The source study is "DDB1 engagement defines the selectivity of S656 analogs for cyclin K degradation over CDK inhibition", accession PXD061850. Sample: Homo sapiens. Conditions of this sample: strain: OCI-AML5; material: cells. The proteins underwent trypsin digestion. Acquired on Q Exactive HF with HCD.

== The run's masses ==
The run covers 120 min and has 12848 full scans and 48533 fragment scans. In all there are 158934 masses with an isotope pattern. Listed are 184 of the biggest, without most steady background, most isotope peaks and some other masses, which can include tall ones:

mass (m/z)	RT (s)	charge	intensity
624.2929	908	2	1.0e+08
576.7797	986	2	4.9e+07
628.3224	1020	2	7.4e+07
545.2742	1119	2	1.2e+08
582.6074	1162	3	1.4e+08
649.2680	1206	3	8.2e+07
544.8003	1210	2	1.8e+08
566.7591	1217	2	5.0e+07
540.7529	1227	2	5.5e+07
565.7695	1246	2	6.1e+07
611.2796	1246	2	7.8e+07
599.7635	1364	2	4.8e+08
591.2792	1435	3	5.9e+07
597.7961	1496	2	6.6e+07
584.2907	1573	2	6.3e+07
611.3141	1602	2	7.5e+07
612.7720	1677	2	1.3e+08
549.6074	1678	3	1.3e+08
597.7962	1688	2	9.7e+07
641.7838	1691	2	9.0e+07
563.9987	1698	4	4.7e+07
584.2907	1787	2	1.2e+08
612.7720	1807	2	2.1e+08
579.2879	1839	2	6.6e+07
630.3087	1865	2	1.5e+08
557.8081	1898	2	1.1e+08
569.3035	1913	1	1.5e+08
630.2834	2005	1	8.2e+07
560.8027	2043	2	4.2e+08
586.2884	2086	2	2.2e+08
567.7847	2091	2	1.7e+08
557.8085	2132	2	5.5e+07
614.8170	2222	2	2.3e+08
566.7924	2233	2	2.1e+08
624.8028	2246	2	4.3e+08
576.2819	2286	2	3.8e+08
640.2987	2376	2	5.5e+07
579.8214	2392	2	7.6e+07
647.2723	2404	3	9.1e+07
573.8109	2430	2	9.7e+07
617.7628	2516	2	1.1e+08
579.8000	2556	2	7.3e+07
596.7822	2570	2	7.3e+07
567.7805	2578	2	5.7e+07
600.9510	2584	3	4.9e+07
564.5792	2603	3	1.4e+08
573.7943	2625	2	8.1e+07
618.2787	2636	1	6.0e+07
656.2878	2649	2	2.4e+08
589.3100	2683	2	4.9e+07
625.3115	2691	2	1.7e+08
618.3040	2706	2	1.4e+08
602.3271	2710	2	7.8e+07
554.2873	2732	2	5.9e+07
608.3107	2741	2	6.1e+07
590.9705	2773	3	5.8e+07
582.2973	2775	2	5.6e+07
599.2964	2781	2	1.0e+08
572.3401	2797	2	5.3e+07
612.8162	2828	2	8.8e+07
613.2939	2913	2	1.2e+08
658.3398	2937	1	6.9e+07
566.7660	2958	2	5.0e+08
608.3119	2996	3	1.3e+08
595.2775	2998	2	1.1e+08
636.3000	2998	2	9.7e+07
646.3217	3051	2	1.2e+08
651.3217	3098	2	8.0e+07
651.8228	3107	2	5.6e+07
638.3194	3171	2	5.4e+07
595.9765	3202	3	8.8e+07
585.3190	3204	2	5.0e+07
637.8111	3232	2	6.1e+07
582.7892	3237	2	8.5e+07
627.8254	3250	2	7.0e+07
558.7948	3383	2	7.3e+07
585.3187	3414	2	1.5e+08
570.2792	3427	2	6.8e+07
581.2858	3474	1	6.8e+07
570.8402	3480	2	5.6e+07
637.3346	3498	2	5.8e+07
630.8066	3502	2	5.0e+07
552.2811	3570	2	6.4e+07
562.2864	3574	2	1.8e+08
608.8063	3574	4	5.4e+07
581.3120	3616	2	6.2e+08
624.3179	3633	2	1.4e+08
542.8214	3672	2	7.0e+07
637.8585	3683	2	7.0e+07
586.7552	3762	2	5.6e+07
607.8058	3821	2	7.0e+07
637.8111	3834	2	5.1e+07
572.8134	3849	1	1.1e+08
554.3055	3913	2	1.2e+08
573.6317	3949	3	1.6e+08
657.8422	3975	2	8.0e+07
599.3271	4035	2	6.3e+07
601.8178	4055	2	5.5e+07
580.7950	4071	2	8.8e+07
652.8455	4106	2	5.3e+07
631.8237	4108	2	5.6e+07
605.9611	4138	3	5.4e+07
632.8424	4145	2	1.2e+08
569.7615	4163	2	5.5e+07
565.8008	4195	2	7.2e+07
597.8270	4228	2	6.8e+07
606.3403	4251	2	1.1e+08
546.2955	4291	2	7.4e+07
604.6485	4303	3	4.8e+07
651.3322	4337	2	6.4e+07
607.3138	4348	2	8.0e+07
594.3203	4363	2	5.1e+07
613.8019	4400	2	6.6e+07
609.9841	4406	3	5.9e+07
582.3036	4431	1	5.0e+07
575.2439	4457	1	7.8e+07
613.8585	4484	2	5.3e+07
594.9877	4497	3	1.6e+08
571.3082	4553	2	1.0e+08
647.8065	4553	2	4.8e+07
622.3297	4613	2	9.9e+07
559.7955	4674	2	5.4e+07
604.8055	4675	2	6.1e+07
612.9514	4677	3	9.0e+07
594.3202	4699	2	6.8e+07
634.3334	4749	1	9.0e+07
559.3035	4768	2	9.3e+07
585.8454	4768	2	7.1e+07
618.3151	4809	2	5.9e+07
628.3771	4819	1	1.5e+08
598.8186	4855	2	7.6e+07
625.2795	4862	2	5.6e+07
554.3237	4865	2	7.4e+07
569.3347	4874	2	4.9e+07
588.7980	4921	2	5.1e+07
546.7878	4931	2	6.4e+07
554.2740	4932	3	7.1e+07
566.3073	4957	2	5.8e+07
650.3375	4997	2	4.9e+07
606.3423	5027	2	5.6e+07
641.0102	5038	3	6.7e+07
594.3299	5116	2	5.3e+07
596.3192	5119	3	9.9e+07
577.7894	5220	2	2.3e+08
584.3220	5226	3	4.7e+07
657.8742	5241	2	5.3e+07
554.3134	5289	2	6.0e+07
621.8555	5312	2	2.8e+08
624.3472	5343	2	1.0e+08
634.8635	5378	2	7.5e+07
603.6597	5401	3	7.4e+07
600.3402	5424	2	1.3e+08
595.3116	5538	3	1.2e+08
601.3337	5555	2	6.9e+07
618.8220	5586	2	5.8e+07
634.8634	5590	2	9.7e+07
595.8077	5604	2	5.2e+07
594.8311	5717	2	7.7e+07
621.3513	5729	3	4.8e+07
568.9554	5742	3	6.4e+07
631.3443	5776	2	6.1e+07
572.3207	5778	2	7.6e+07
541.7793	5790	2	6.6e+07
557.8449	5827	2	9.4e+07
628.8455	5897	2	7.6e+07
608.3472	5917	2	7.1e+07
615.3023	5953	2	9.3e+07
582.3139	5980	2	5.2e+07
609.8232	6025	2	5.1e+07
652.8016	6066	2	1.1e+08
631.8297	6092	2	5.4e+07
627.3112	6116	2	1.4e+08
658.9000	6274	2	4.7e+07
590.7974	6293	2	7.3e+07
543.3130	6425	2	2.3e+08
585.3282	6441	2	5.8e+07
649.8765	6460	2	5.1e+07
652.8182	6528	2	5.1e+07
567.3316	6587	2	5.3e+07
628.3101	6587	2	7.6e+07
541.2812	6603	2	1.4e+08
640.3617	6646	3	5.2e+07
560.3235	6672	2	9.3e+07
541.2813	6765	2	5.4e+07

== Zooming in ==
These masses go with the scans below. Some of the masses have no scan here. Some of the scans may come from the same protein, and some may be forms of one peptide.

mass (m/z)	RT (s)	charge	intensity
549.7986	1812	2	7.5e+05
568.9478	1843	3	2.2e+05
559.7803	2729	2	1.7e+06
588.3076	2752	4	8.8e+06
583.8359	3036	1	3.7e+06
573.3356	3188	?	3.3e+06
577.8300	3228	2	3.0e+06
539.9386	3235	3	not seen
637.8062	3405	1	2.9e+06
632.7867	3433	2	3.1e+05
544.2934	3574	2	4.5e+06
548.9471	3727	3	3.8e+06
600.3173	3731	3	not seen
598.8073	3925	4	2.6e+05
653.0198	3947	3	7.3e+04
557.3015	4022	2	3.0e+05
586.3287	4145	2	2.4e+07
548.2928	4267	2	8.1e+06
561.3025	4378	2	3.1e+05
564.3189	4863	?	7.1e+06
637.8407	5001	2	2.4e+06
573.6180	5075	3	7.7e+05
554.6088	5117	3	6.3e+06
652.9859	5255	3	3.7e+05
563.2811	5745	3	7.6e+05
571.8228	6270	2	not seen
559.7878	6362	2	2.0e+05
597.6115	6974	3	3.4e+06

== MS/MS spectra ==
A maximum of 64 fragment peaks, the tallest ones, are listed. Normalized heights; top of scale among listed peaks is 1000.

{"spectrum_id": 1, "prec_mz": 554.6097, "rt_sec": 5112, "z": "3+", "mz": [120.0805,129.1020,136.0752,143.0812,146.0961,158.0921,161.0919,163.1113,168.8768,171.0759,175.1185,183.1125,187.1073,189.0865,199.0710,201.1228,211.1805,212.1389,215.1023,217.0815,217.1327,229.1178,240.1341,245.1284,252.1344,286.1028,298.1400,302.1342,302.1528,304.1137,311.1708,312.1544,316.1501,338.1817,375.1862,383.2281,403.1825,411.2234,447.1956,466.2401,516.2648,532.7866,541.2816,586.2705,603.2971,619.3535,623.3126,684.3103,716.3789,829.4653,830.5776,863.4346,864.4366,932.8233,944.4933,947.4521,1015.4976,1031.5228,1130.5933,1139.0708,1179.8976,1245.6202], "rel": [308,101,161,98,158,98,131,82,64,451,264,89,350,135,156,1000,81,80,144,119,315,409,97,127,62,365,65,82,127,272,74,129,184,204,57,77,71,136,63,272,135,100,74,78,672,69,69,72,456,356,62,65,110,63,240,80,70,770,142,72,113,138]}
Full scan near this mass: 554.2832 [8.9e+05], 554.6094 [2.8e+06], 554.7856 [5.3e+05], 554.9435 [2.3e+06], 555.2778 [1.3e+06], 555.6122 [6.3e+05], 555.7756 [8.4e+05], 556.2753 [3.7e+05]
Matches: {"VESTDVSDLLHQYR": "99%"}
Peak identities:
- immonium Y, 136.08
- y1-NH3, 158.09
- ST-CO internal, 161.09
- ST-H2O internal, 171.08
- y1, 175.12
- VS internal, 187.11
- ST internal, 189.09
- ES-H2O internal, 199.07
- a2, 201.12
- DV internal, 215.10
- ES internal, 217.08
- b2, 229.12
- STD-H2O internal, 286.10
- b3-H2O, 298.14
- DVS internal, 302.13
- y4++, 302.15
- STD internal, 304.11
- b3, 316.15
- y2, 338.18
- STDV internal, 403.18
- y3, 466.24
- y8++, 516.26
- y4-NH3, 586.27
- y4, 603.30
- y10++, 623.31
- y5, 716.38
- y6, 829.47
- y7, 944.49
- y8, 1031.52
- y9, 1130.59
- y10, 1245.62

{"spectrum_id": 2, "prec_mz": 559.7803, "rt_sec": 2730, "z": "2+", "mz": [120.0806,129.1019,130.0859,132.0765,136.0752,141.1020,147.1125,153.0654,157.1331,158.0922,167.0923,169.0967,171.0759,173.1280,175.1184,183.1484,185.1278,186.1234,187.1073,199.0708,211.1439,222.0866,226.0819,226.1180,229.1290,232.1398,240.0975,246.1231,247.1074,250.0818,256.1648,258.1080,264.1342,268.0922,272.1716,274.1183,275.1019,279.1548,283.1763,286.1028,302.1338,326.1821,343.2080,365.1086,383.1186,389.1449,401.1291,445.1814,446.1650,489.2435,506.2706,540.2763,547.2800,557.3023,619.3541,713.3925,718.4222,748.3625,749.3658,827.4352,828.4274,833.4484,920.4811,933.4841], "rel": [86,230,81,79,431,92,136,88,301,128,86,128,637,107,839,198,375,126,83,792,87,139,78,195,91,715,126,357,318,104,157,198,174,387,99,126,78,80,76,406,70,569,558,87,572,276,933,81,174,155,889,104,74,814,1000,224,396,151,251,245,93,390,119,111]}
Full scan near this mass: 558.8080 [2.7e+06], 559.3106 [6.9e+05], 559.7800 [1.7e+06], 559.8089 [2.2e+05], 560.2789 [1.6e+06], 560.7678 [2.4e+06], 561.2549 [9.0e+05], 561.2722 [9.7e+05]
Matches: {"(+26)-DGSDVIYPAR": "90%"}
Peak identities:
- immonium Y, 136.08
- PA-CO internal, 141.10
- y1-NH3, 158.09
- PA internal, 169.10
- a2, 171.08
- y1, 175.12
- b2, 199.07
- y2-NH3, 229.13
- a3, 258.11
- b3-H2O, 268.09
- b3, 286.10
- SDV internal, 302.13
- y3-NH3, 326.18
- y3, 343.21
- b4-H2O, 383.12
- b4, 401.13
- y4-NH3, 489.24
- y4, 506.27
- y5, 619.35
- y6, 718.42
- y7, 833.45
- y8, 920.48

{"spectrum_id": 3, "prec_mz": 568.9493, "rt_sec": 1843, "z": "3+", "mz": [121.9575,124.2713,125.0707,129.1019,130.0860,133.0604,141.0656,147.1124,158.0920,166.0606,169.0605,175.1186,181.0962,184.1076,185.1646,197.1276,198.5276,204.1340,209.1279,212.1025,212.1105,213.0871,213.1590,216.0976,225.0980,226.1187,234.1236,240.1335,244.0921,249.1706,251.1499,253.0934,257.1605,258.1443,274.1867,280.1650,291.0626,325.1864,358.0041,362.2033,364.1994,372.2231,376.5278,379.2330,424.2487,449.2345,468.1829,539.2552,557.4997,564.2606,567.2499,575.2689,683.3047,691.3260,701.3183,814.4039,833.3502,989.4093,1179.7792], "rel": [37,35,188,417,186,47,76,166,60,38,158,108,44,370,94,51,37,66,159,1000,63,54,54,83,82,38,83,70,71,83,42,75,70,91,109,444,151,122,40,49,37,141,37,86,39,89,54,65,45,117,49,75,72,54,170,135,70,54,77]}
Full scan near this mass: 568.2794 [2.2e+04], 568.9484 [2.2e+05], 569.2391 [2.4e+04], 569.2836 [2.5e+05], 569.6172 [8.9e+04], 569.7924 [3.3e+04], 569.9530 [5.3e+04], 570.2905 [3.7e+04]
Matches: {"(+26)-ANIVDQSHLHDSSQK": "85%"}
Peak identities:
- y1-H2O, 129.10
- y1-NH3, 130.09
- y1, 147.11
- a2, 184.11
- IV-CO internal, 185.16
- b2, 212.10
- IV internal, 213.16
- QS internal, 216.10
- SH internal, 225.10
- DQ internal, 244.09
- HL internal, 251.15
- HD internal, 253.09
- y2-H2O, 257.16
- y2-NH3, 258.14
- b3, 325.19
- y3, 362.20
- y4, 449.23
- DQSH internal, 468.18
- y5, 564.26
- y10-NH3++, 575.27
- y6-H2O, 683.30
- y6, 701.32
- y7, 814.40

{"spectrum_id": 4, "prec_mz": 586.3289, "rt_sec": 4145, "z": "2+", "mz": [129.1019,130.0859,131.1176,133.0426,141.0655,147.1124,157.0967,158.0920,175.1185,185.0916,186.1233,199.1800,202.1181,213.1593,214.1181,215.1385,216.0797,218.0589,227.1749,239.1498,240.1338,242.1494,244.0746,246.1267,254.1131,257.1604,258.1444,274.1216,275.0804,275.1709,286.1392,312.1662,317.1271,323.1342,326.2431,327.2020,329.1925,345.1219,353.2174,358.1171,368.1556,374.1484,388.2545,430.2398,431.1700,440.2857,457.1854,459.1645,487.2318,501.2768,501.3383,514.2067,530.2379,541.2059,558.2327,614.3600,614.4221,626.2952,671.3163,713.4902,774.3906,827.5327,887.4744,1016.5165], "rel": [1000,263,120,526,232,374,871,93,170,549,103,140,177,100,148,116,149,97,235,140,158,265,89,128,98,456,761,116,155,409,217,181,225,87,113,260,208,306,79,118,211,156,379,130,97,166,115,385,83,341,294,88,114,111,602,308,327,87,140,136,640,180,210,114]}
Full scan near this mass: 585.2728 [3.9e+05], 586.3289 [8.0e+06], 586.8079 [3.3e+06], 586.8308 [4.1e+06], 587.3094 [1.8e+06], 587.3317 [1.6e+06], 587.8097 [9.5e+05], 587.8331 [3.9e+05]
Matches: {"DIAEELLLQK": "90%"}
Peak identities:
- y1-H2O, 129.10
- y1-NH3, 130.09
- y1, 147.11
- y2-H2O, 257.16
- y2-NH3, 258.14
- y2, 275.17
- y3, 388.25
- y4, 501.34
- y5, 614.42
- b6, 671.32

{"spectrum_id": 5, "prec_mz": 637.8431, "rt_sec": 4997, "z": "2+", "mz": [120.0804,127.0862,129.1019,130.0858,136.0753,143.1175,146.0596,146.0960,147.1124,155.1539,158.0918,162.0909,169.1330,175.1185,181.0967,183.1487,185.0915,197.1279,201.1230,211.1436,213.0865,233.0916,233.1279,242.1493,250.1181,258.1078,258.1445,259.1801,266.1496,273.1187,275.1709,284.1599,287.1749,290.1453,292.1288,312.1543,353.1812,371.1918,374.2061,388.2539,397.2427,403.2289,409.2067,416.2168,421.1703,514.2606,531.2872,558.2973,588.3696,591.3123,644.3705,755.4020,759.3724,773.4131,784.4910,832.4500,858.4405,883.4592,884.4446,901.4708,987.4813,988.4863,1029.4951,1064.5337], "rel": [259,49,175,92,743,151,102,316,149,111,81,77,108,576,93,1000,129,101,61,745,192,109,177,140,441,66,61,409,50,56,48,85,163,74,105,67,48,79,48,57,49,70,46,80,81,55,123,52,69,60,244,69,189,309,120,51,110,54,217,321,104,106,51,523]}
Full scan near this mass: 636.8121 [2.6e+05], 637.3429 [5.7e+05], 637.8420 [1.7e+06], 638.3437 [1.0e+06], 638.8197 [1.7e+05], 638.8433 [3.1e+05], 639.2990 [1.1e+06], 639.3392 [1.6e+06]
Matches: {"(+26)-LAYQELQIDR": "85%"}
Peak identities:
- immonium Y, 136.08
- y1-NH3, 158.09
- y1, 175.12
- a2, 183.15
- b2, 211.14
- LQ internal, 242.15
- QE internal, 258.11
- y2-NH3, 273.12
- y2, 290.15
- YQ internal, 292.13
- QEL-H2O internal, 353.18
- QEL internal, 371.19
- b3, 374.21
- y3, 403.23
- YQE internal, 421.17
- y4-NH3, 514.26
- y4, 531.29
- y5, 644.37
- y6-H2O, 755.40
- y6, 773.41
- y7-H2O, 883.46
- y7-NH3, 884.44
- y7, 901.47
- y8, 1064.53

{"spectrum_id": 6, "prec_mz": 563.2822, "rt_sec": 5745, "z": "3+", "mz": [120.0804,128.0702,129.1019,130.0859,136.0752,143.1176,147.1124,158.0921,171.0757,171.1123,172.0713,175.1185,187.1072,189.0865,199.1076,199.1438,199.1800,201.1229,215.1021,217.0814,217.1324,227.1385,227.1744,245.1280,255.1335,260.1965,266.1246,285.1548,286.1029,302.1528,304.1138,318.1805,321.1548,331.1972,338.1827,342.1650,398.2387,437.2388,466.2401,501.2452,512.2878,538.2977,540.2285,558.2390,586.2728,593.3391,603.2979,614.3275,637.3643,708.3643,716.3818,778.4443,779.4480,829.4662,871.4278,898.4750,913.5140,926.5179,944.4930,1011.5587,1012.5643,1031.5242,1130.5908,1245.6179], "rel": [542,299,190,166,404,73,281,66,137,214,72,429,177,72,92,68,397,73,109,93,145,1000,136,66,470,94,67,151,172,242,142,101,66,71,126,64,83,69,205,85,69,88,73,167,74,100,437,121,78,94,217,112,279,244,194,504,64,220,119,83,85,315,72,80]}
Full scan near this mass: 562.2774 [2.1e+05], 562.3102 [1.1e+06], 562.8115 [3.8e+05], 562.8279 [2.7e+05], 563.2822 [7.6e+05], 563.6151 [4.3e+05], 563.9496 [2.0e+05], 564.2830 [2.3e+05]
Against scan 1, this peptide measures about 26.02 Da heavier. Shared peaks include scan 1's y4, y4++, y5, y6, y7, y8, y9 and y10. Shifted by that mass: scan 1's b2 to 255.13, b3 to 342.17.
Matches: {"(+26)-VESTDVSDLLHQYR": "85%"}
Peak identities:
- immonium Y, 136.08
- y1-NH3, 158.09
- ST-H2O internal, 171.08
- y1, 175.12
- VS internal, 187.11
- ST internal, 189.09
- LL-CO internal, 199.18
- DV internal, 215.10
- ES internal, 217.08
- a2, 227.14
- LL internal, 227.17
- b2, 255.13
- HQ internal, 266.12
- STD-H2O internal, 286.10
- y4++, 302.15
- STD internal, 304.11
- y2-NH3, 321.15
- y2, 338.18
- b3, 342.17
- y3, 466.24
- b5-H2O, 540.23
- b5, 558.24
- y4-NH3, 586.27
- y4, 603.30
- y5, 716.38
- y6, 829.47
- y7, 944.49
- y8, 1031.52
- y9, 1130.59
- y10, 1245.62

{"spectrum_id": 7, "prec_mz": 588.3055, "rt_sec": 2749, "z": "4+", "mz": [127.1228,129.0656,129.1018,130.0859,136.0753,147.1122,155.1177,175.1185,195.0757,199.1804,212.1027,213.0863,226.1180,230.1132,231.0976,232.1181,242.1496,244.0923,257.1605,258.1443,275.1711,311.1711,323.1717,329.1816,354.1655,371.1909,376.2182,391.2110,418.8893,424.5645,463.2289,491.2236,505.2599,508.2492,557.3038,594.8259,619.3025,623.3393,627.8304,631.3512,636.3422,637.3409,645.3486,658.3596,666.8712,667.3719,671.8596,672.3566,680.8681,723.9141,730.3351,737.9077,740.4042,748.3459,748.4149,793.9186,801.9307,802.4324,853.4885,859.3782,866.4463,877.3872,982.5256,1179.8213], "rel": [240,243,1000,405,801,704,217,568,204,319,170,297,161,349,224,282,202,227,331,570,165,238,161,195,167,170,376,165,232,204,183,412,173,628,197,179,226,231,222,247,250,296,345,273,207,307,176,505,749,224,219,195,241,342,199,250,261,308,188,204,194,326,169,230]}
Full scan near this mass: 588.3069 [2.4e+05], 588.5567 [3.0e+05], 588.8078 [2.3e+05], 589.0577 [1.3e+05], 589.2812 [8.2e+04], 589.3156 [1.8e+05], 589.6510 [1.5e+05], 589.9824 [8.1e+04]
Matches: {"(+26)-KSEHLSVRPQTALEENETQK": "90%"}
Peak identities:
- a1, 127.12
- y1-H2O, 129.10
- y1-NH3, 130.09
- y1, 147.11
- b1, 155.12
- QT-H2O internal, 212.10
- ET-H2O internal, 213.09
- PQ internal, 226.12
- QT internal, 230.11
- ET internal, 231.10
- b2, 242.15
- EN internal, 244.09
- y2-H2O, 257.16
- y2-NH3, 258.14
- y2, 275.17
- b5++, 311.17
- b3-NH3, 354.17
- b3, 371.19
- y3, 376.22
- b4-NH3, 491.22
- y4, 505.26
- b4, 508.25
- b10++, 594.83
- y5, 619.30
- b11-H2O++, 636.34
- b11++, 645.35
- b12-H2O++, 671.86
- b12-NH3++, 672.36
- b12++, 680.87
- y6-H2O, 730.34
- y6, 748.35
- b14++, 801.93
- b14++ 13C, 802.43
- y7-H2O, 859.38
- b15++, 866.45
- y7, 877.39

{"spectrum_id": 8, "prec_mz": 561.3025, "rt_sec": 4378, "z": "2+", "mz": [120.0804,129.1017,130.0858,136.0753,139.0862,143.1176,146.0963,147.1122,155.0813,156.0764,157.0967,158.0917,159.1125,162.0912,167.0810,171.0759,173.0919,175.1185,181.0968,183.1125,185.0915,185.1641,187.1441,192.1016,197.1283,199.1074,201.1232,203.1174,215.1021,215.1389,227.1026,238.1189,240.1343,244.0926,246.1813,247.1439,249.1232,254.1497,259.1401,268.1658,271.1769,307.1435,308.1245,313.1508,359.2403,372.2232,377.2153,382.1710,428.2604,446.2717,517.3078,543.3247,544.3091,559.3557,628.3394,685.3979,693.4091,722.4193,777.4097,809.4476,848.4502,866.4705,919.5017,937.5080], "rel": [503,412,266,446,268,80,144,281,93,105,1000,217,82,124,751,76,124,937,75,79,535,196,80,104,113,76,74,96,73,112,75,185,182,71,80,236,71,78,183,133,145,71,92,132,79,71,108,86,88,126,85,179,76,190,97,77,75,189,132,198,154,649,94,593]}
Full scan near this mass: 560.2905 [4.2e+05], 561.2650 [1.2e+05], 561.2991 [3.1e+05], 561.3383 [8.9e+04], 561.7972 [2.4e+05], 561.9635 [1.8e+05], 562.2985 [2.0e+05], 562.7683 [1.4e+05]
Matches: {"(+26)-ASAGSYISALR": "85%"}
Peak identities:
- immonium Y, 136.08
- a2, 157.10
- y1-NH3, 158.09
- b2-H2O, 167.08
- y1, 175.12
- IS-H2O internal, 183.11
- b2, 185.09
- IS internal, 201.12
- b3-H2O, 238.12
- y2-NH3, 271.18
- GSY internal, 308.12
- b4, 313.15
- y3, 359.24
- b5-H2O, 382.17
- y4-H2O, 428.26
- y4, 446.27
- y5, 559.36
- y6, 722.42
- y7, 809.45
- y8, 866.47
- y9-H2O, 919.50
- y9, 937.51

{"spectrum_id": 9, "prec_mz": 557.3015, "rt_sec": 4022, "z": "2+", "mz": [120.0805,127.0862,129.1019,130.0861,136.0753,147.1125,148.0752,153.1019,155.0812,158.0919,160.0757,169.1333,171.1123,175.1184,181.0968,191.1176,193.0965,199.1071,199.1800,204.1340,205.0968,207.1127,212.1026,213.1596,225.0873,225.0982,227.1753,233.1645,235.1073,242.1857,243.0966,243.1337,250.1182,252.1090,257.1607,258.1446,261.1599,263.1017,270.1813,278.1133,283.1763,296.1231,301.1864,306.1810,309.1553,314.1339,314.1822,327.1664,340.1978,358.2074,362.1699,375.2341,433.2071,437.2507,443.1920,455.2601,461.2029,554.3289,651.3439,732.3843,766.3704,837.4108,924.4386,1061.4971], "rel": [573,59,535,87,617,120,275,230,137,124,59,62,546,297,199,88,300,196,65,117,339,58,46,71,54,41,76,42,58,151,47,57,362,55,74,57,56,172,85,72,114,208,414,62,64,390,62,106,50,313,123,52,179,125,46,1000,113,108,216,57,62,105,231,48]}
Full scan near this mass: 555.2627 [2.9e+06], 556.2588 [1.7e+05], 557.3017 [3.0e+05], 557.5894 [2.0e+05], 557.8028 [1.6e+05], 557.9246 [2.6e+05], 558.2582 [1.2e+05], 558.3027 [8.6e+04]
Matches: {"(+26)-ATDFVVPGPGK": "90%"}
Peak identities:
- immonium F, 120.08
- PG-CO internal, 127.09
- y1-H2O, 129.10
- y1-NH3, 130.09
- y1, 147.11
- PG internal, 155.08
- a2, 171.11
- b2-H2O, 181.10
- b2, 199.11
- y2, 204.13
- GPG internal, 212.10
- DF-CO internal, 235.11
- DF internal, 263.10
- y3-H2O, 283.18
- b3-H2O, 296.12
- y3, 301.19
- PGPG internal, 309.16
- b3, 314.13
- y4-H2O, 340.20
- y4, 358.21
- DFV internal, 362.17
- a4, 433.21
- b4-H2O, 443.19
- y5, 455.26
- b4, 461.20
- y6, 554.33

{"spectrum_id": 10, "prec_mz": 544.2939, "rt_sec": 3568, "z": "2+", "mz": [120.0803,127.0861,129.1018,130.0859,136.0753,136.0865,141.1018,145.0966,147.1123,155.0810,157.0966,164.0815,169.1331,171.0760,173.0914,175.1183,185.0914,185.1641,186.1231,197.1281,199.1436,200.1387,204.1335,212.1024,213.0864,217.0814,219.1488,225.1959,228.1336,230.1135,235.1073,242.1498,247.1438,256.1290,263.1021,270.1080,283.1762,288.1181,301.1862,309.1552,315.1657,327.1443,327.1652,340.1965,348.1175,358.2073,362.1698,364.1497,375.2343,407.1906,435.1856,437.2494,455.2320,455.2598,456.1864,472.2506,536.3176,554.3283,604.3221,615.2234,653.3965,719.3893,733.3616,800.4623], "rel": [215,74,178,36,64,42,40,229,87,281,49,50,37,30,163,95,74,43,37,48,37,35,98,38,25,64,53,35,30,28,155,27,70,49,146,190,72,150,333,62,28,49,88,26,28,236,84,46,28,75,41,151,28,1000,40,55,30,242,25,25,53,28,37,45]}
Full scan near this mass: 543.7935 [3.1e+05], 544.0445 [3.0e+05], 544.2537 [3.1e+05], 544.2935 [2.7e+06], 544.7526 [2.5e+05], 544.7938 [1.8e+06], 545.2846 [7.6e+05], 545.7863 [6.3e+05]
Relative to scan 9, this peptide measures about 26.02 Da lighter. Shared peaks include that scan's y1, y2, y3, y4, y5 and y6. Moved by the same mass: that scan's b2 to 173.09, b3 to 288.12, b4 to 435.19.
Matches: {"ATDFVVPGPGK": "99%"}
Peak identities:
- immonium F, 120.08
- y1-H2O, 129.10
- y1-NH3, 130.09
- a2, 145.10
- y1, 147.11
- b2-H2O, 155.08
- VP-CO internal, 169.13
- b2, 173.09
- y2-H2O, 186.12
- VP internal, 197.13
- VV internal, 199.14
- y2, 204.13
- GPG internal, 212.10
- TD internal, 217.08
- FV-CO internal, 219.15
- y5++, 228.13
- DF-CO internal, 235.11
- FV internal, 247.14
- DF internal, 263.10
- b3-H2O, 270.11
- y3-H2O, 283.18
- b3, 288.12
- y3, 301.19
- PGPG internal, 309.16
- y4-H2O, 340.20
- y4, 358.21
- DFV internal, 362.17
- TDF internal, 364.15
- a4, 407.19
- b4, 435.19
- y5, 455.26
- y6, 554.33
- y7, 653.40
- y8, 800.46

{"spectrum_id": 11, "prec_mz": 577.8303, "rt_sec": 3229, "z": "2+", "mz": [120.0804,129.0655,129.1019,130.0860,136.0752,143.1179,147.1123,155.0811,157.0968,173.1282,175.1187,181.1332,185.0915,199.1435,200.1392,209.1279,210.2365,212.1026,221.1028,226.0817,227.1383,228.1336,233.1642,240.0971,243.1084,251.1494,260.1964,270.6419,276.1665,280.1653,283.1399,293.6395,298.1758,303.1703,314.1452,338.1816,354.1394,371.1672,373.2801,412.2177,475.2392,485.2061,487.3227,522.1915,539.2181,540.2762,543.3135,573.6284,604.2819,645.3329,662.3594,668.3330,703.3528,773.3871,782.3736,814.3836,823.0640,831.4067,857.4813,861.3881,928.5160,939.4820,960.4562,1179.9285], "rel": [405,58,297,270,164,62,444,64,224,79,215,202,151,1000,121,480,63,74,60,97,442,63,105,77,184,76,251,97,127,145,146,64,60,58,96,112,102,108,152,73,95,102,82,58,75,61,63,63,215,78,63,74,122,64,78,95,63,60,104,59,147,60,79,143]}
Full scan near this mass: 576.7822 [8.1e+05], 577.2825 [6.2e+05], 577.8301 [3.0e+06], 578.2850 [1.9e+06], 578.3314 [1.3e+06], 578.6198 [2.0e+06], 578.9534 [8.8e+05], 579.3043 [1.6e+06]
Matches: {"(+26)-LSANQQNILK": "85%"}
Peak identities:
- y1-H2O, 129.10
- y1-NH3, 130.09
- y1, 147.11
- a2, 199.14
- NI-CO internal, 200.14
- b2-H2O, 209.13
- b2, 227.14
- NI internal, 228.13
- NQ internal, 243.11
- y2, 260.20
- b3-H2O, 280.17
- b3, 298.18
- ANQ internal, 314.15
- NQQ internal, 371.17
- y3, 373.28
- b4, 412.22
- NQQN internal, 485.21
- y4, 487.32
- b5, 540.28
- b6, 668.33
- b7, 782.37
- y7, 857.48
- y8, 928.52

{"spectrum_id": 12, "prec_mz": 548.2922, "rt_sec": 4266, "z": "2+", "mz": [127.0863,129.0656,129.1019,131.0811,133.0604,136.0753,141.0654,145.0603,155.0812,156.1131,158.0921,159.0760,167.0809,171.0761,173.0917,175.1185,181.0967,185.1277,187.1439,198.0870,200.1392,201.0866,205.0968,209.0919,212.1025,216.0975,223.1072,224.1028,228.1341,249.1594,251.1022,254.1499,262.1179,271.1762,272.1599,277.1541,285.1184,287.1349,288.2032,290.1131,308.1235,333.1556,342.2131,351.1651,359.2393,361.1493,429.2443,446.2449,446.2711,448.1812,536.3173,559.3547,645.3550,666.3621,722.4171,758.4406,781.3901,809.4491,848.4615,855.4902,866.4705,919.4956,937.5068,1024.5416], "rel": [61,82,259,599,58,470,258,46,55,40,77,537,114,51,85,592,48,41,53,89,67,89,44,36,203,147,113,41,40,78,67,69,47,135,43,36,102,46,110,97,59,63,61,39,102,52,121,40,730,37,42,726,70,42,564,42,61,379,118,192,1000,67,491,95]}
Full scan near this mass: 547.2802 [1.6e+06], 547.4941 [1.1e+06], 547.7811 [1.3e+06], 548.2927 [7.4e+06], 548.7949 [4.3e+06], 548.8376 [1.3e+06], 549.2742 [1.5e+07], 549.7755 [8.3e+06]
Against scan 8, the neutral mass is about 26.02 Da lighter. Recurring here: scan 8's y1, y3, y4, y5, y6, y7, y8 and y9. Moved by the same mass: scan 8's b2 to 159.08, b4 to 287.13.
Matches: {"ASAGSYISALR": "99%"}
Peak identities:
- AG internal, 129.07
- a2, 131.08
- immonium Y, 136.08
- b2-H2O, 141.07
- GS internal, 145.06
- y1-NH3, 158.09
- b2, 159.08
- y1, 175.12
- AL internal, 185.13
- SAG-H2O internal, 198.09
- b3-H2O, 212.10
- SAG internal, 216.10
- SY-CO internal, 223.11
- YI-CO internal, 249.16
- SY internal, 251.10
- ISA-H2O internal, 254.15
- y2-NH3, 271.18
- ISA internal, 272.16
- YI internal, 277.15
- b4, 287.13
- y2, 288.20
- GSY-H2O internal, 290.11
- GSY internal, 308.12
- y3-NH3, 342.21
- y3, 359.24
- y4-NH3, 429.24
- y4, 446.27
- y5, 559.35
- y6, 722.42
- y7, 809.45
- y8-H2O, 848.46
- y8, 866.47
- y9-H2O, 919.50
- y9, 937.51
- y10, 1024.54

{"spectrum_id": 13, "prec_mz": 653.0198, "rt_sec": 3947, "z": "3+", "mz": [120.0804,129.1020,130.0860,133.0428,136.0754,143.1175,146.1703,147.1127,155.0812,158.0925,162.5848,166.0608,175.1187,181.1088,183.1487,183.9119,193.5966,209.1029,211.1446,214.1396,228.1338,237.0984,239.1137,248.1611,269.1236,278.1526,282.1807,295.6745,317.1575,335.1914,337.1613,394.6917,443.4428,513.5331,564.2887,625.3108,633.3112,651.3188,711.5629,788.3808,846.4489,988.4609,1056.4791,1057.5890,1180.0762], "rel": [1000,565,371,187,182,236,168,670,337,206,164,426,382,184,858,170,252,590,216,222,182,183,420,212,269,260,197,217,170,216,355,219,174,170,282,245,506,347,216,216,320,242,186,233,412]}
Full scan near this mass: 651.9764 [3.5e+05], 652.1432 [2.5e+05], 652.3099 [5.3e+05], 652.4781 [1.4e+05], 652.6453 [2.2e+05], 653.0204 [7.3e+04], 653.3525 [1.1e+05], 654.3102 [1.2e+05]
Matches: {"AHQNLSHIPLAQQQLMK": "99%"}
Peak identities:
- y1-H2O, 129.10
- y1-NH3, 130.09
- y1, 147.11
- a2, 181.11
- b2, 209.10
- y2, 278.15
- PLA internal, 282.18
- b6-H2O++, 317.16
- b3, 337.16
- b7++, 394.69
- b5, 564.29
- b6-H2O, 633.31
- b6, 651.32
- b7, 788.38
- y7, 846.45

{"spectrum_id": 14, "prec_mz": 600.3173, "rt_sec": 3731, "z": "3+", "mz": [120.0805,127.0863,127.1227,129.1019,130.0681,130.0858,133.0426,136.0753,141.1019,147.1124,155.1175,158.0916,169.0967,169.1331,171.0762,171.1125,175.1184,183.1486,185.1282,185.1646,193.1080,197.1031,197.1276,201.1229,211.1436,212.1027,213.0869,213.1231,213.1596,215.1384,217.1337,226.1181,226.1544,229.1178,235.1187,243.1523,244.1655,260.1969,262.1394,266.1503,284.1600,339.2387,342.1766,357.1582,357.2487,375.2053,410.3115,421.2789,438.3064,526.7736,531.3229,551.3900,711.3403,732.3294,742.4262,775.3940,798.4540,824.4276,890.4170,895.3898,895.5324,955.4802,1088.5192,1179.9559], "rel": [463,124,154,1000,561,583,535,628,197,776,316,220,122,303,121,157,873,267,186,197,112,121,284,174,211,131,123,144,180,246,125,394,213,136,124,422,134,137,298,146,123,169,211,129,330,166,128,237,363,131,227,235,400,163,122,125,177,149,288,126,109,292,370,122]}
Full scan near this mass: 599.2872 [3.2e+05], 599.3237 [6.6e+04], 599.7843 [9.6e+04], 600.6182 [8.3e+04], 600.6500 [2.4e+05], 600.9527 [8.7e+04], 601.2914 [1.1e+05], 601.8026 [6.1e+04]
Matches: {"(+26)-KAIVIC(cam)PTDEDLKDR": "75%"}
Peak identities:
- a1, 127.12
- immonium C(cam), 133.04
- b1, 155.12
- y1-NH3, 158.09
- y1, 175.12
- b4-NH3++, 211.14
- b2, 226.15
- b3, 339.24
- a4, 410.31
- b4-NH3, 421.28
- b4, 438.31
- y4, 531.32
- b5, 551.39
- y6, 775.39
- y7, 890.42
- y9, 1088.52

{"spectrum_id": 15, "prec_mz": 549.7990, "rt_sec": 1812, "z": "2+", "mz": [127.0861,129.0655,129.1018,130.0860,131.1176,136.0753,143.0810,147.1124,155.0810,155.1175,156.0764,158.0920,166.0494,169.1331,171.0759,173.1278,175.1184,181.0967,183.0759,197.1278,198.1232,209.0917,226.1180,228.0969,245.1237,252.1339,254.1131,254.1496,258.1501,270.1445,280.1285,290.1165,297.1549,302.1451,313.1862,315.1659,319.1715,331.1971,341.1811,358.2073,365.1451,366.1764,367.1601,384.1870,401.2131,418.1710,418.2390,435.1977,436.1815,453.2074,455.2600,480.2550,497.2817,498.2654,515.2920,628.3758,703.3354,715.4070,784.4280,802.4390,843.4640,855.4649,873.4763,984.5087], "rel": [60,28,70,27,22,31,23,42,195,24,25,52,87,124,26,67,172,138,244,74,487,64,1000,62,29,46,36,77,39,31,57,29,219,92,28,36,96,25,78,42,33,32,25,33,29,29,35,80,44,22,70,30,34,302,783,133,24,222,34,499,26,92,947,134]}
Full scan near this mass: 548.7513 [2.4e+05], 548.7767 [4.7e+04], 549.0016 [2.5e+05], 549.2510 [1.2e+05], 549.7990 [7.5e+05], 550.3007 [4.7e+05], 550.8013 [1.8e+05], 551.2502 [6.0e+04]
Matches: {"(+26)-AQASSIPVGSR": "85%"}
Peak identities:
- y1-NH3, 158.09
- PV-CO internal, 169.13
- y1, 175.12
- PV internal, 197.13
- a2, 198.12
- b2-NH3, 209.09
- b2, 226.12
- y2-NH3, 245.12
- PVG internal, 254.15
- y5++, 258.15
- b3-NH3, 280.13
- b3, 297.15
- y3-NH3, 302.15
- y3, 319.17
- PVGS internal, 341.18
- y7++, 358.21
- b4-H2O, 366.18
- b4-NH3, 367.16
- b4, 384.19
- y4-NH3, 401.21
- y4, 418.24
- b5-H2O, 453.21
- y5-H2O, 497.28
- y5-NH3, 498.27
- y5, 515.29
- y6, 628.38
- y7, 715.41
- y8-H2O, 784.43
- y8, 802.44
- y9-H2O, 855.46
- y9, 873.48
- y10-NH3, 984.51

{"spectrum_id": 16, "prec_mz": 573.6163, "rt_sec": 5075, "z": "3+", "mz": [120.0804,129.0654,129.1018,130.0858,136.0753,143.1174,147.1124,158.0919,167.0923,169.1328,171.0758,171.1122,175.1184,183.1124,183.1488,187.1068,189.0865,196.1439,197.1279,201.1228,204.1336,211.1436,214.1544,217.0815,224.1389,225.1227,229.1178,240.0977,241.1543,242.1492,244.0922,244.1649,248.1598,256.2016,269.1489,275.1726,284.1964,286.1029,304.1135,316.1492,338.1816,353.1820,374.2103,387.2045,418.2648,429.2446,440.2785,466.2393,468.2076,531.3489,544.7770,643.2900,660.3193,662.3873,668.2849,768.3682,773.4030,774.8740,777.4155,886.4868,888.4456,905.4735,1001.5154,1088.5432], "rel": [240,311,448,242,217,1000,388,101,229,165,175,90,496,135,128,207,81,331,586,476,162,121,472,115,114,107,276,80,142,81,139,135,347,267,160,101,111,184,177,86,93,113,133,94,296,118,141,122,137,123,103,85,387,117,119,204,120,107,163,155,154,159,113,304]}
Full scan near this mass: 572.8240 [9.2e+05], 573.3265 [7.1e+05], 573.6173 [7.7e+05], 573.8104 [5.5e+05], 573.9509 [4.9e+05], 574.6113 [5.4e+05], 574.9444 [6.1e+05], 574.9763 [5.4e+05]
Relative to scan 1, the neutral mass is about 57.02 Da heavier. The peaks in common include scan 1's b2, b3, y1, y2 and y3. Shifted by that mass: scan 1's y4 to 660.32, y5 to 773.40, y6 to 886.49, y7 to 1001.52, y8 to 1088.54.
Matches: {"VESTDVSDLLH(cam)QYR": "90%"}
Peak identities:
- immonium Y, 136.08
- y1-NH3, 158.09
- y1, 175.12
- a2, 201.12
- b2, 229.12
- STD-H2O internal, 286.10
- STD internal, 304.11
- b3, 316.15
- y2, 338.18
- y5++, 387.20
- y3, 466.24
- y8++, 544.78
- y4-NH3, 643.29
- y4, 660.32
- y5, 773.40
- y6, 886.49
- y7, 1001.52
- y8, 1088.54

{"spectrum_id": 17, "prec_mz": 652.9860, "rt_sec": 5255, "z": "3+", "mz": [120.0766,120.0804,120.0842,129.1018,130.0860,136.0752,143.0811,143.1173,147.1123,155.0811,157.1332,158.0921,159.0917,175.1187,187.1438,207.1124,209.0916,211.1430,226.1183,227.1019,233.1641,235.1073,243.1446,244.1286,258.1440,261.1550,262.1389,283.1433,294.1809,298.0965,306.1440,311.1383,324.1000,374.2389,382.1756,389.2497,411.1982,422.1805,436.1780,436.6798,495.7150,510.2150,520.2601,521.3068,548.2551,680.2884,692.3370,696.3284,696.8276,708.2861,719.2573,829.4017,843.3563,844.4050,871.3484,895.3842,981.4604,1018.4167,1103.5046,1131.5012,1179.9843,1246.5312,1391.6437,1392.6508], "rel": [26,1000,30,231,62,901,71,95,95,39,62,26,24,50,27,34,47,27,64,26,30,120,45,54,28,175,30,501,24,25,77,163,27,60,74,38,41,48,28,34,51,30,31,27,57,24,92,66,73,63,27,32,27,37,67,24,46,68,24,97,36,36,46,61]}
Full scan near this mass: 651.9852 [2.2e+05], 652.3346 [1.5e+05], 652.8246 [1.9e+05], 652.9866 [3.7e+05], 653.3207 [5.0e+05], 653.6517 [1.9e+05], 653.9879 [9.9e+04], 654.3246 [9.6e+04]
Matches: {"FYAALPGQQHC(cam)YFLNK": "99%"}
Peak identities:
- immonium F, 120.08
- y1-H2O, 129.10
- y1-NH3, 130.09
- immonium Y, 136.08
- AA internal, 143.08
- y1, 147.11
- PG internal, 155.08
- YA-CO internal, 207.11
- LP internal, 211.14
- YA internal, 235.11
- y2-H2O, 243.14
- y2-NH3, 244.13
- y2, 261.16
- a2, 283.14
- HC(cam) internal, 298.10
- YAA internal, 306.14
- b2, 311.14
- C(cam)Y internal, 324.10
- y3, 374.24
- b3, 382.18
- PGQQ internal, 411.20
- y4, 521.31
- PGQQH internal, 548.26
- y11++, 696.33
- y11++ 13C, 696.83
- PGQQHC(cam) internal, 708.29
- y6, 844.41
- y7, 981.46
- y11, 1391.64
- y11 13C, 1392.65

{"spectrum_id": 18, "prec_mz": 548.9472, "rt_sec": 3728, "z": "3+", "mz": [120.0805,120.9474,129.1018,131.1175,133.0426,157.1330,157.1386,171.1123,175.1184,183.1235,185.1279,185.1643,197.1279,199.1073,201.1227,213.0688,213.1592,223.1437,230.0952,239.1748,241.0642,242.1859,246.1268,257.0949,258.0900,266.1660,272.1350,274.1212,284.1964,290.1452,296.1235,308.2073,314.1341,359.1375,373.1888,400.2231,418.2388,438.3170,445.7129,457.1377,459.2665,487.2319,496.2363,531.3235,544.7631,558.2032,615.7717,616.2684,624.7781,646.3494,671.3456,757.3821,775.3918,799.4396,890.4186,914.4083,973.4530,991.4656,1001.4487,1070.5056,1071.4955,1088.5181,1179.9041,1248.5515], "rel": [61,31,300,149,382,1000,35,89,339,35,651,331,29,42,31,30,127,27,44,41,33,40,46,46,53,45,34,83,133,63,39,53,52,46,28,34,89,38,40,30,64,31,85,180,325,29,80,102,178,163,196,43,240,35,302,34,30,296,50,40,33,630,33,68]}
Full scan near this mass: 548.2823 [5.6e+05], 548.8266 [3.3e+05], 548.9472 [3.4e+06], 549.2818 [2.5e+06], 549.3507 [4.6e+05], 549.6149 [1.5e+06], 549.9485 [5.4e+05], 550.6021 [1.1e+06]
Matches: {"AIVIC(cam)PTDEDLKDR": "99%"}
Peak identities:
- immonium C(cam), 133.04
- a2, 157.13
- PT-CO internal, 171.11
- y1, 175.12
- b2, 185.13
- IV-CO internal, 185.16
- PT internal, 199.11
- IV internal, 213.16
- C(cam)P-CO internal, 230.10
- LK internal, 242.19
- IC(cam)-CO internal, 246.13
- C(cam)P internal, 258.09
- y4++, 266.17
- y2-H2O, 272.14
- IC(cam) internal, 274.12
- b3, 284.20
- y2, 290.15
- PTD-H2O internal, 296.12
- PTD internal, 314.13
- C(cam)PT internal, 359.14
- VIC(cam) internal, 373.19
- y3, 418.24
- y7++, 445.71
- y8-H2O++, 487.23
- y8++, 496.24
- y4, 531.32
- y9++, 544.76
- PTDED internal, 558.20
- y10-H2O++, 615.77
- y10-NH3++, 616.27
- y10++, 624.78
- y5, 646.35
- y6-H2O, 757.38
- y6, 775.39
- y7, 890.42
- y8-H2O, 973.45
- y8, 991.47
- y9-H2O, 1070.51
- y9-NH3, 1071.50
- y9, 1088.52
- y10, 1248.55

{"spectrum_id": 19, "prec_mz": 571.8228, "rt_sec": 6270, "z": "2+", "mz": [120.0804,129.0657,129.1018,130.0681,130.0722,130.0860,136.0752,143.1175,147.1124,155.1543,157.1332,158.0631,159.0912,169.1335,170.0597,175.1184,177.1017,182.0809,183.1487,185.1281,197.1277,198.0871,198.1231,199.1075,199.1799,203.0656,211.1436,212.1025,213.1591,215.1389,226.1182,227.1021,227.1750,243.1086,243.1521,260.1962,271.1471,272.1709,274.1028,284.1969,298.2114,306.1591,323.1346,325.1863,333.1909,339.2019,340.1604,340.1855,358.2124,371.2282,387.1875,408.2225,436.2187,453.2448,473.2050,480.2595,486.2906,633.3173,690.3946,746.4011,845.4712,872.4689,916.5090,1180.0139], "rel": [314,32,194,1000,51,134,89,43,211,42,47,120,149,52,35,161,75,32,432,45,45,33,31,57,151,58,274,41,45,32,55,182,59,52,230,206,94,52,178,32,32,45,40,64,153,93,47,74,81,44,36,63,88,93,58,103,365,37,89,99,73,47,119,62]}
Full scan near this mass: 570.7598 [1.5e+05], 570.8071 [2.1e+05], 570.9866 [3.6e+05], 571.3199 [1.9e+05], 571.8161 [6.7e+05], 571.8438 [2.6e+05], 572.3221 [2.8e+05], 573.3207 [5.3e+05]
Matches: {"(+26)-LAQNPLFWK": "85%"}
Peak identities:
- immonium F, 120.08
- y1-H2O, 129.10
- y1-NH3, 130.09
- y1, 147.11
- immonium W, 159.09
- a2, 183.15
- b2, 211.14
- NPL internal, 325.19
- y2, 333.19
- b3, 339.20
- QNP internal, 340.16
- PLF internal, 358.21
- b4-NH3, 436.22
- b4, 453.24
- y3, 480.26
- y5, 690.39

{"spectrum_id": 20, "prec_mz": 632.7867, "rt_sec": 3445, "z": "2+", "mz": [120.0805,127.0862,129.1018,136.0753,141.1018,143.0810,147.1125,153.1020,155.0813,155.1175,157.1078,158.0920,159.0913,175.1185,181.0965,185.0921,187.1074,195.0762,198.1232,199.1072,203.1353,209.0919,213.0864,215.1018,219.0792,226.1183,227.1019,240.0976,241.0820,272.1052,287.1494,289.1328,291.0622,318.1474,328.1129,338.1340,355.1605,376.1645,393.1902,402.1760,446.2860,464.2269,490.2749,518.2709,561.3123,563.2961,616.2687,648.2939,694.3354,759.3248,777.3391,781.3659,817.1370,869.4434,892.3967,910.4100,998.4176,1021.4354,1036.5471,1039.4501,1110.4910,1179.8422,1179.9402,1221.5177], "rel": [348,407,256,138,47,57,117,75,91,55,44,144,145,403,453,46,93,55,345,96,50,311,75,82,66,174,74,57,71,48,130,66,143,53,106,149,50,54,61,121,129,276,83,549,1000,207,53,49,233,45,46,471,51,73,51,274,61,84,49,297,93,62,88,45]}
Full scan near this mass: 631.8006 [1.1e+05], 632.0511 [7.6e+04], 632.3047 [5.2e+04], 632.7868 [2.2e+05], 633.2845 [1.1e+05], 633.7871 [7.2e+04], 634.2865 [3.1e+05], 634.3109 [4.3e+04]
Matches: {"(+26)-QAEESMVASMR": "85%"}
Peak identities:
- a1, 127.09
- b1, 155.08
- y1-H2O, 157.11
- y1-NH3, 158.09
- y1, 175.12
- a2, 198.12
- b2-NH3, 209.09
- SM internal, 219.08
- b2, 226.12
- y2-NH3, 289.13
- SMV internal, 318.15
- b3-NH3, 338.13
- b3, 355.16
- y3-NH3, 376.16
- y3, 393.19
- y4, 464.23
- y5, 563.30
- y6, 694.34
- y7, 781.37
- y8-H2O, 892.40
- y8, 910.41
- y9-H2O, 1021.44
- y9, 1039.45
- y10, 1110.49

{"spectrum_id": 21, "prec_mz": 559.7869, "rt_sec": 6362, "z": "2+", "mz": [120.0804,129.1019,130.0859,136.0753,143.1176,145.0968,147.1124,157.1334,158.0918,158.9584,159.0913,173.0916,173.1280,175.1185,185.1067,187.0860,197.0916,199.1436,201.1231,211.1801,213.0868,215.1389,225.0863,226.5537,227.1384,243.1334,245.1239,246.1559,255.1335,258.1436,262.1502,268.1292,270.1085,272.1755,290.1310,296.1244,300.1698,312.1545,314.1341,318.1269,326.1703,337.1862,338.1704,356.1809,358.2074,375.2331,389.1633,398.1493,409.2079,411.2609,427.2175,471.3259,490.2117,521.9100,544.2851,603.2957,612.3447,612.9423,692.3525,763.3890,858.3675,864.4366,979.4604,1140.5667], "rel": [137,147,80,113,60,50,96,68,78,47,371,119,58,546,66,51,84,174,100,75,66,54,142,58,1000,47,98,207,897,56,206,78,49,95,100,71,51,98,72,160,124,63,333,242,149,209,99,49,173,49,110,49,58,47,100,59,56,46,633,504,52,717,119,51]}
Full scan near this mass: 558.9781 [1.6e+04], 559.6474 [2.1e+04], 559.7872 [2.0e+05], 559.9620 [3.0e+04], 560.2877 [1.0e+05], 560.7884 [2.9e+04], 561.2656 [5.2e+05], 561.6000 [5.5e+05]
Matches: {"(+26)-LDTAMWLSR": "90%"}
Peak identities:
- TA-CO internal, 145.10
- y1-NH3, 158.09
- immonium W, 159.09
- TA internal, 173.09
- LS-CO internal, 173.13
- y1, 175.12
- LS internal, 201.12
- a2, 227.14
- y2-NH3, 245.12
- b2, 255.13
- y2, 262.15
- WL-CO internal, 272.18
- MW-CO internal, 290.13
- WL internal, 300.17
- MW internal, 318.13
- b3-H2O, 338.17
- b3, 356.18
- y3-NH3, 358.21
- y3, 375.23
- AMW internal, 389.16
- b4-H2O, 409.21
- b4, 427.22
- TAMW internal, 490.21
- y4-NH3, 544.29
- y5, 692.35
- y6, 763.39
- y7, 864.44
- y8, 979.46

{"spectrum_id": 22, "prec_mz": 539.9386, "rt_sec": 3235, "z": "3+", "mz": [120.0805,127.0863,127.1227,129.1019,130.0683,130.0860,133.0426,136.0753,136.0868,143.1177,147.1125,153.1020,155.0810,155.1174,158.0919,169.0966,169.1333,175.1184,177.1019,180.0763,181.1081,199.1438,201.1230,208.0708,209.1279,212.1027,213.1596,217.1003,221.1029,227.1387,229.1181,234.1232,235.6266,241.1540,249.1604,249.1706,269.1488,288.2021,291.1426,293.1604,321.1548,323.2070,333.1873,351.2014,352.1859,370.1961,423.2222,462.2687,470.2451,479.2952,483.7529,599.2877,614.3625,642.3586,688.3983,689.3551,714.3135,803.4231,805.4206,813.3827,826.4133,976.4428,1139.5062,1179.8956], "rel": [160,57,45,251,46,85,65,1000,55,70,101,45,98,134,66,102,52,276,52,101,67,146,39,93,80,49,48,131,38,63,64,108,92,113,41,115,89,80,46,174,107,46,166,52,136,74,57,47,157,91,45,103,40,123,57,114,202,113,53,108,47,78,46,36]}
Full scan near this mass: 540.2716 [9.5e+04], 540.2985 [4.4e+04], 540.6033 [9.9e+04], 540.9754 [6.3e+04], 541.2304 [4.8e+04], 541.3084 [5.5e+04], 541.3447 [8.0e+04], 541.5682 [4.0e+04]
Matches: {"(+26)-KGPGLYYVDEHGTR": "40%"}
Peak identities:
- GP-CO internal, 127.09
- a1, 127.12
- immonium Y, 136.08
- GP internal, 155.08
- b1, 155.12
- y1-NH3, 158.09
- y1, 175.12
- GPG internal, 212.10
- y4++, 235.63
- y5-H2O++, 291.14
- y3, 333.19
- b5-NH3, 462.27
- y4, 470.25
- b5, 479.30
- y5, 599.29
- a6, 614.36
- b6, 642.36
- y6, 714.31
- b7, 805.42
- y7, 813.38
- y8, 976.44
- y9, 1139.51

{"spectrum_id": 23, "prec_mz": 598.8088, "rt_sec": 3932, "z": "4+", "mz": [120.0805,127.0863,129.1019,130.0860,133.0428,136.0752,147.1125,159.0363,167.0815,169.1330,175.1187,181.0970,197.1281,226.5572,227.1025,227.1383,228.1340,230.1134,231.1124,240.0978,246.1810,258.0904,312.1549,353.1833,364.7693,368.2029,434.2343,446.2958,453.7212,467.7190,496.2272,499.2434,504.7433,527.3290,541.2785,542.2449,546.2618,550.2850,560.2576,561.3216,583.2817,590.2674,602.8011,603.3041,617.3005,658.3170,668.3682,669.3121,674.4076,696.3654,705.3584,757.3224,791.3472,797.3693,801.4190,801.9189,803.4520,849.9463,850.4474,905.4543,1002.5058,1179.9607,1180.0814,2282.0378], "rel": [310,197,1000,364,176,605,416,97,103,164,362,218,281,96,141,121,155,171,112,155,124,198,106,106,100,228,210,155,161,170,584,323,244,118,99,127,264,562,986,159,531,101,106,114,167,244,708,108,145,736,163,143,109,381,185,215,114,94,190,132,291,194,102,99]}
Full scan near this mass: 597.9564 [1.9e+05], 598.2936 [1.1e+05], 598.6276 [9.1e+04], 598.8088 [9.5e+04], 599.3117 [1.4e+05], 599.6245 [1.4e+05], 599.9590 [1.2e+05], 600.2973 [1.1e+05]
Matches: {"(+26)-RGAGMP(ox)GQHGQITQQELDTVVK": "75%", "(+26)-RGAGM(ox)PGQHGQITQQELDTVVK": "15%"}
Peak identities for the first candidate:
- y1-H2O, 129.10
- y1-NH3, 130.09
- y1, 147.11
- y2, 246.18
- b4, 368.20
- y4, 446.30
- b9++, 467.72
- b10++, 496.23
- b5, 499.24
- b11++, 560.26
- y5, 561.32
- b13-H2O++, 658.32
- b7, 669.31
- y6, 674.41
- b8, 797.37
- y7, 803.45

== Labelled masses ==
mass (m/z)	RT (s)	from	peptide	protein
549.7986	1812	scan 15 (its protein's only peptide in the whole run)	(+26)-AQASSIPVGSR	TBCB (rests on one peptide)
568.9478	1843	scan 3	(+26)-ANIVDQSHLHDSSQK	PIK3R4
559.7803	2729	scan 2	(+26)-DGSDVIYPAR	DNAJB1
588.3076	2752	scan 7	(+26)-KSEHLSVRPQTALEENETQK	MRPS23
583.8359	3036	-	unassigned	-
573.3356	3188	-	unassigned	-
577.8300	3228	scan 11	(+26)-LSANQQNILK	TMEM33
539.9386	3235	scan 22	(+26)-KGPGLYYVDEHGTR (only a guess)	PSMB8, if the peptide is right
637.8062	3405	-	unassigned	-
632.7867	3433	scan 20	(+26)-QAEESMVASMR	ARFGAP2
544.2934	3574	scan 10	ATDFVVPGPGK	IDH1
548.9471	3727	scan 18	AIVIC(cam)PTDEDLKDR	HNRNPUL1
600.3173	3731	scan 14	(+26)-KAIVIC(cam)PTDEDLKDR (uncertain)	HNRNPUL1, if the peptide is right
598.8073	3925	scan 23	(+26)-RGAGMP(ox)GQHGQITQQELDTVVK (site uncertain)	LMAN1
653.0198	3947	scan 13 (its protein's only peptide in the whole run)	AHQNLSHIPLAQQQLMK	RAVER2 (rests on one peptide)
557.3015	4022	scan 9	(+26)-ATDFVVPGPGK	IDH1
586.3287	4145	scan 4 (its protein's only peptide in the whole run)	DIAEELLLQK	RGS22 (rests on one peptide)
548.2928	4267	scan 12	ASAGSYISALR	PSMB8
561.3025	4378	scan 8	(+26)-ASAGSYISALR	PSMB8
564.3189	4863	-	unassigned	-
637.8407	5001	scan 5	(+26)-LAYQELQIDR	ARFGAP2
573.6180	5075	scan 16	VESTDVSDLLH(cam)QYR	PSMB8
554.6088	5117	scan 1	VESTDVSDLLHQYR	PSMB8
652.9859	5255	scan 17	FYAALPGQQHC(cam)YFLNK	MED1
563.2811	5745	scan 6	(+26)-VESTDVSDLLHQYR	PSMB8
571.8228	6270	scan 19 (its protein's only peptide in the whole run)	(+26)-LAQNPLFWK	HIKESHI (rests on one peptide)
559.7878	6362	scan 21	(+26)-LDTAMWLSR	TMEM33
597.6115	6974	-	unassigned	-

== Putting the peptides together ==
- Scans 1, 6, 8, 12 and 16: 2 peptides of Proteasome subunit beta type-8 (PSMB8, P28062). These scans cover residues 92-102 and 259-272 of its 276 residues. Scan 22 may belong here too.
- Scans 5 and 20: 2 peptides of ADP-ribosylation factor GTPase-activating protein 2 (ARFGAP2, Q8N6H7). These scans cover residues 265-285 of its 521 residues.
- Scans 11 and 21: 2 peptides of Transmembrane protein 33 (TMEM33, P57088). These scans cover residues 23-31 and 149-158 of its 247 residues.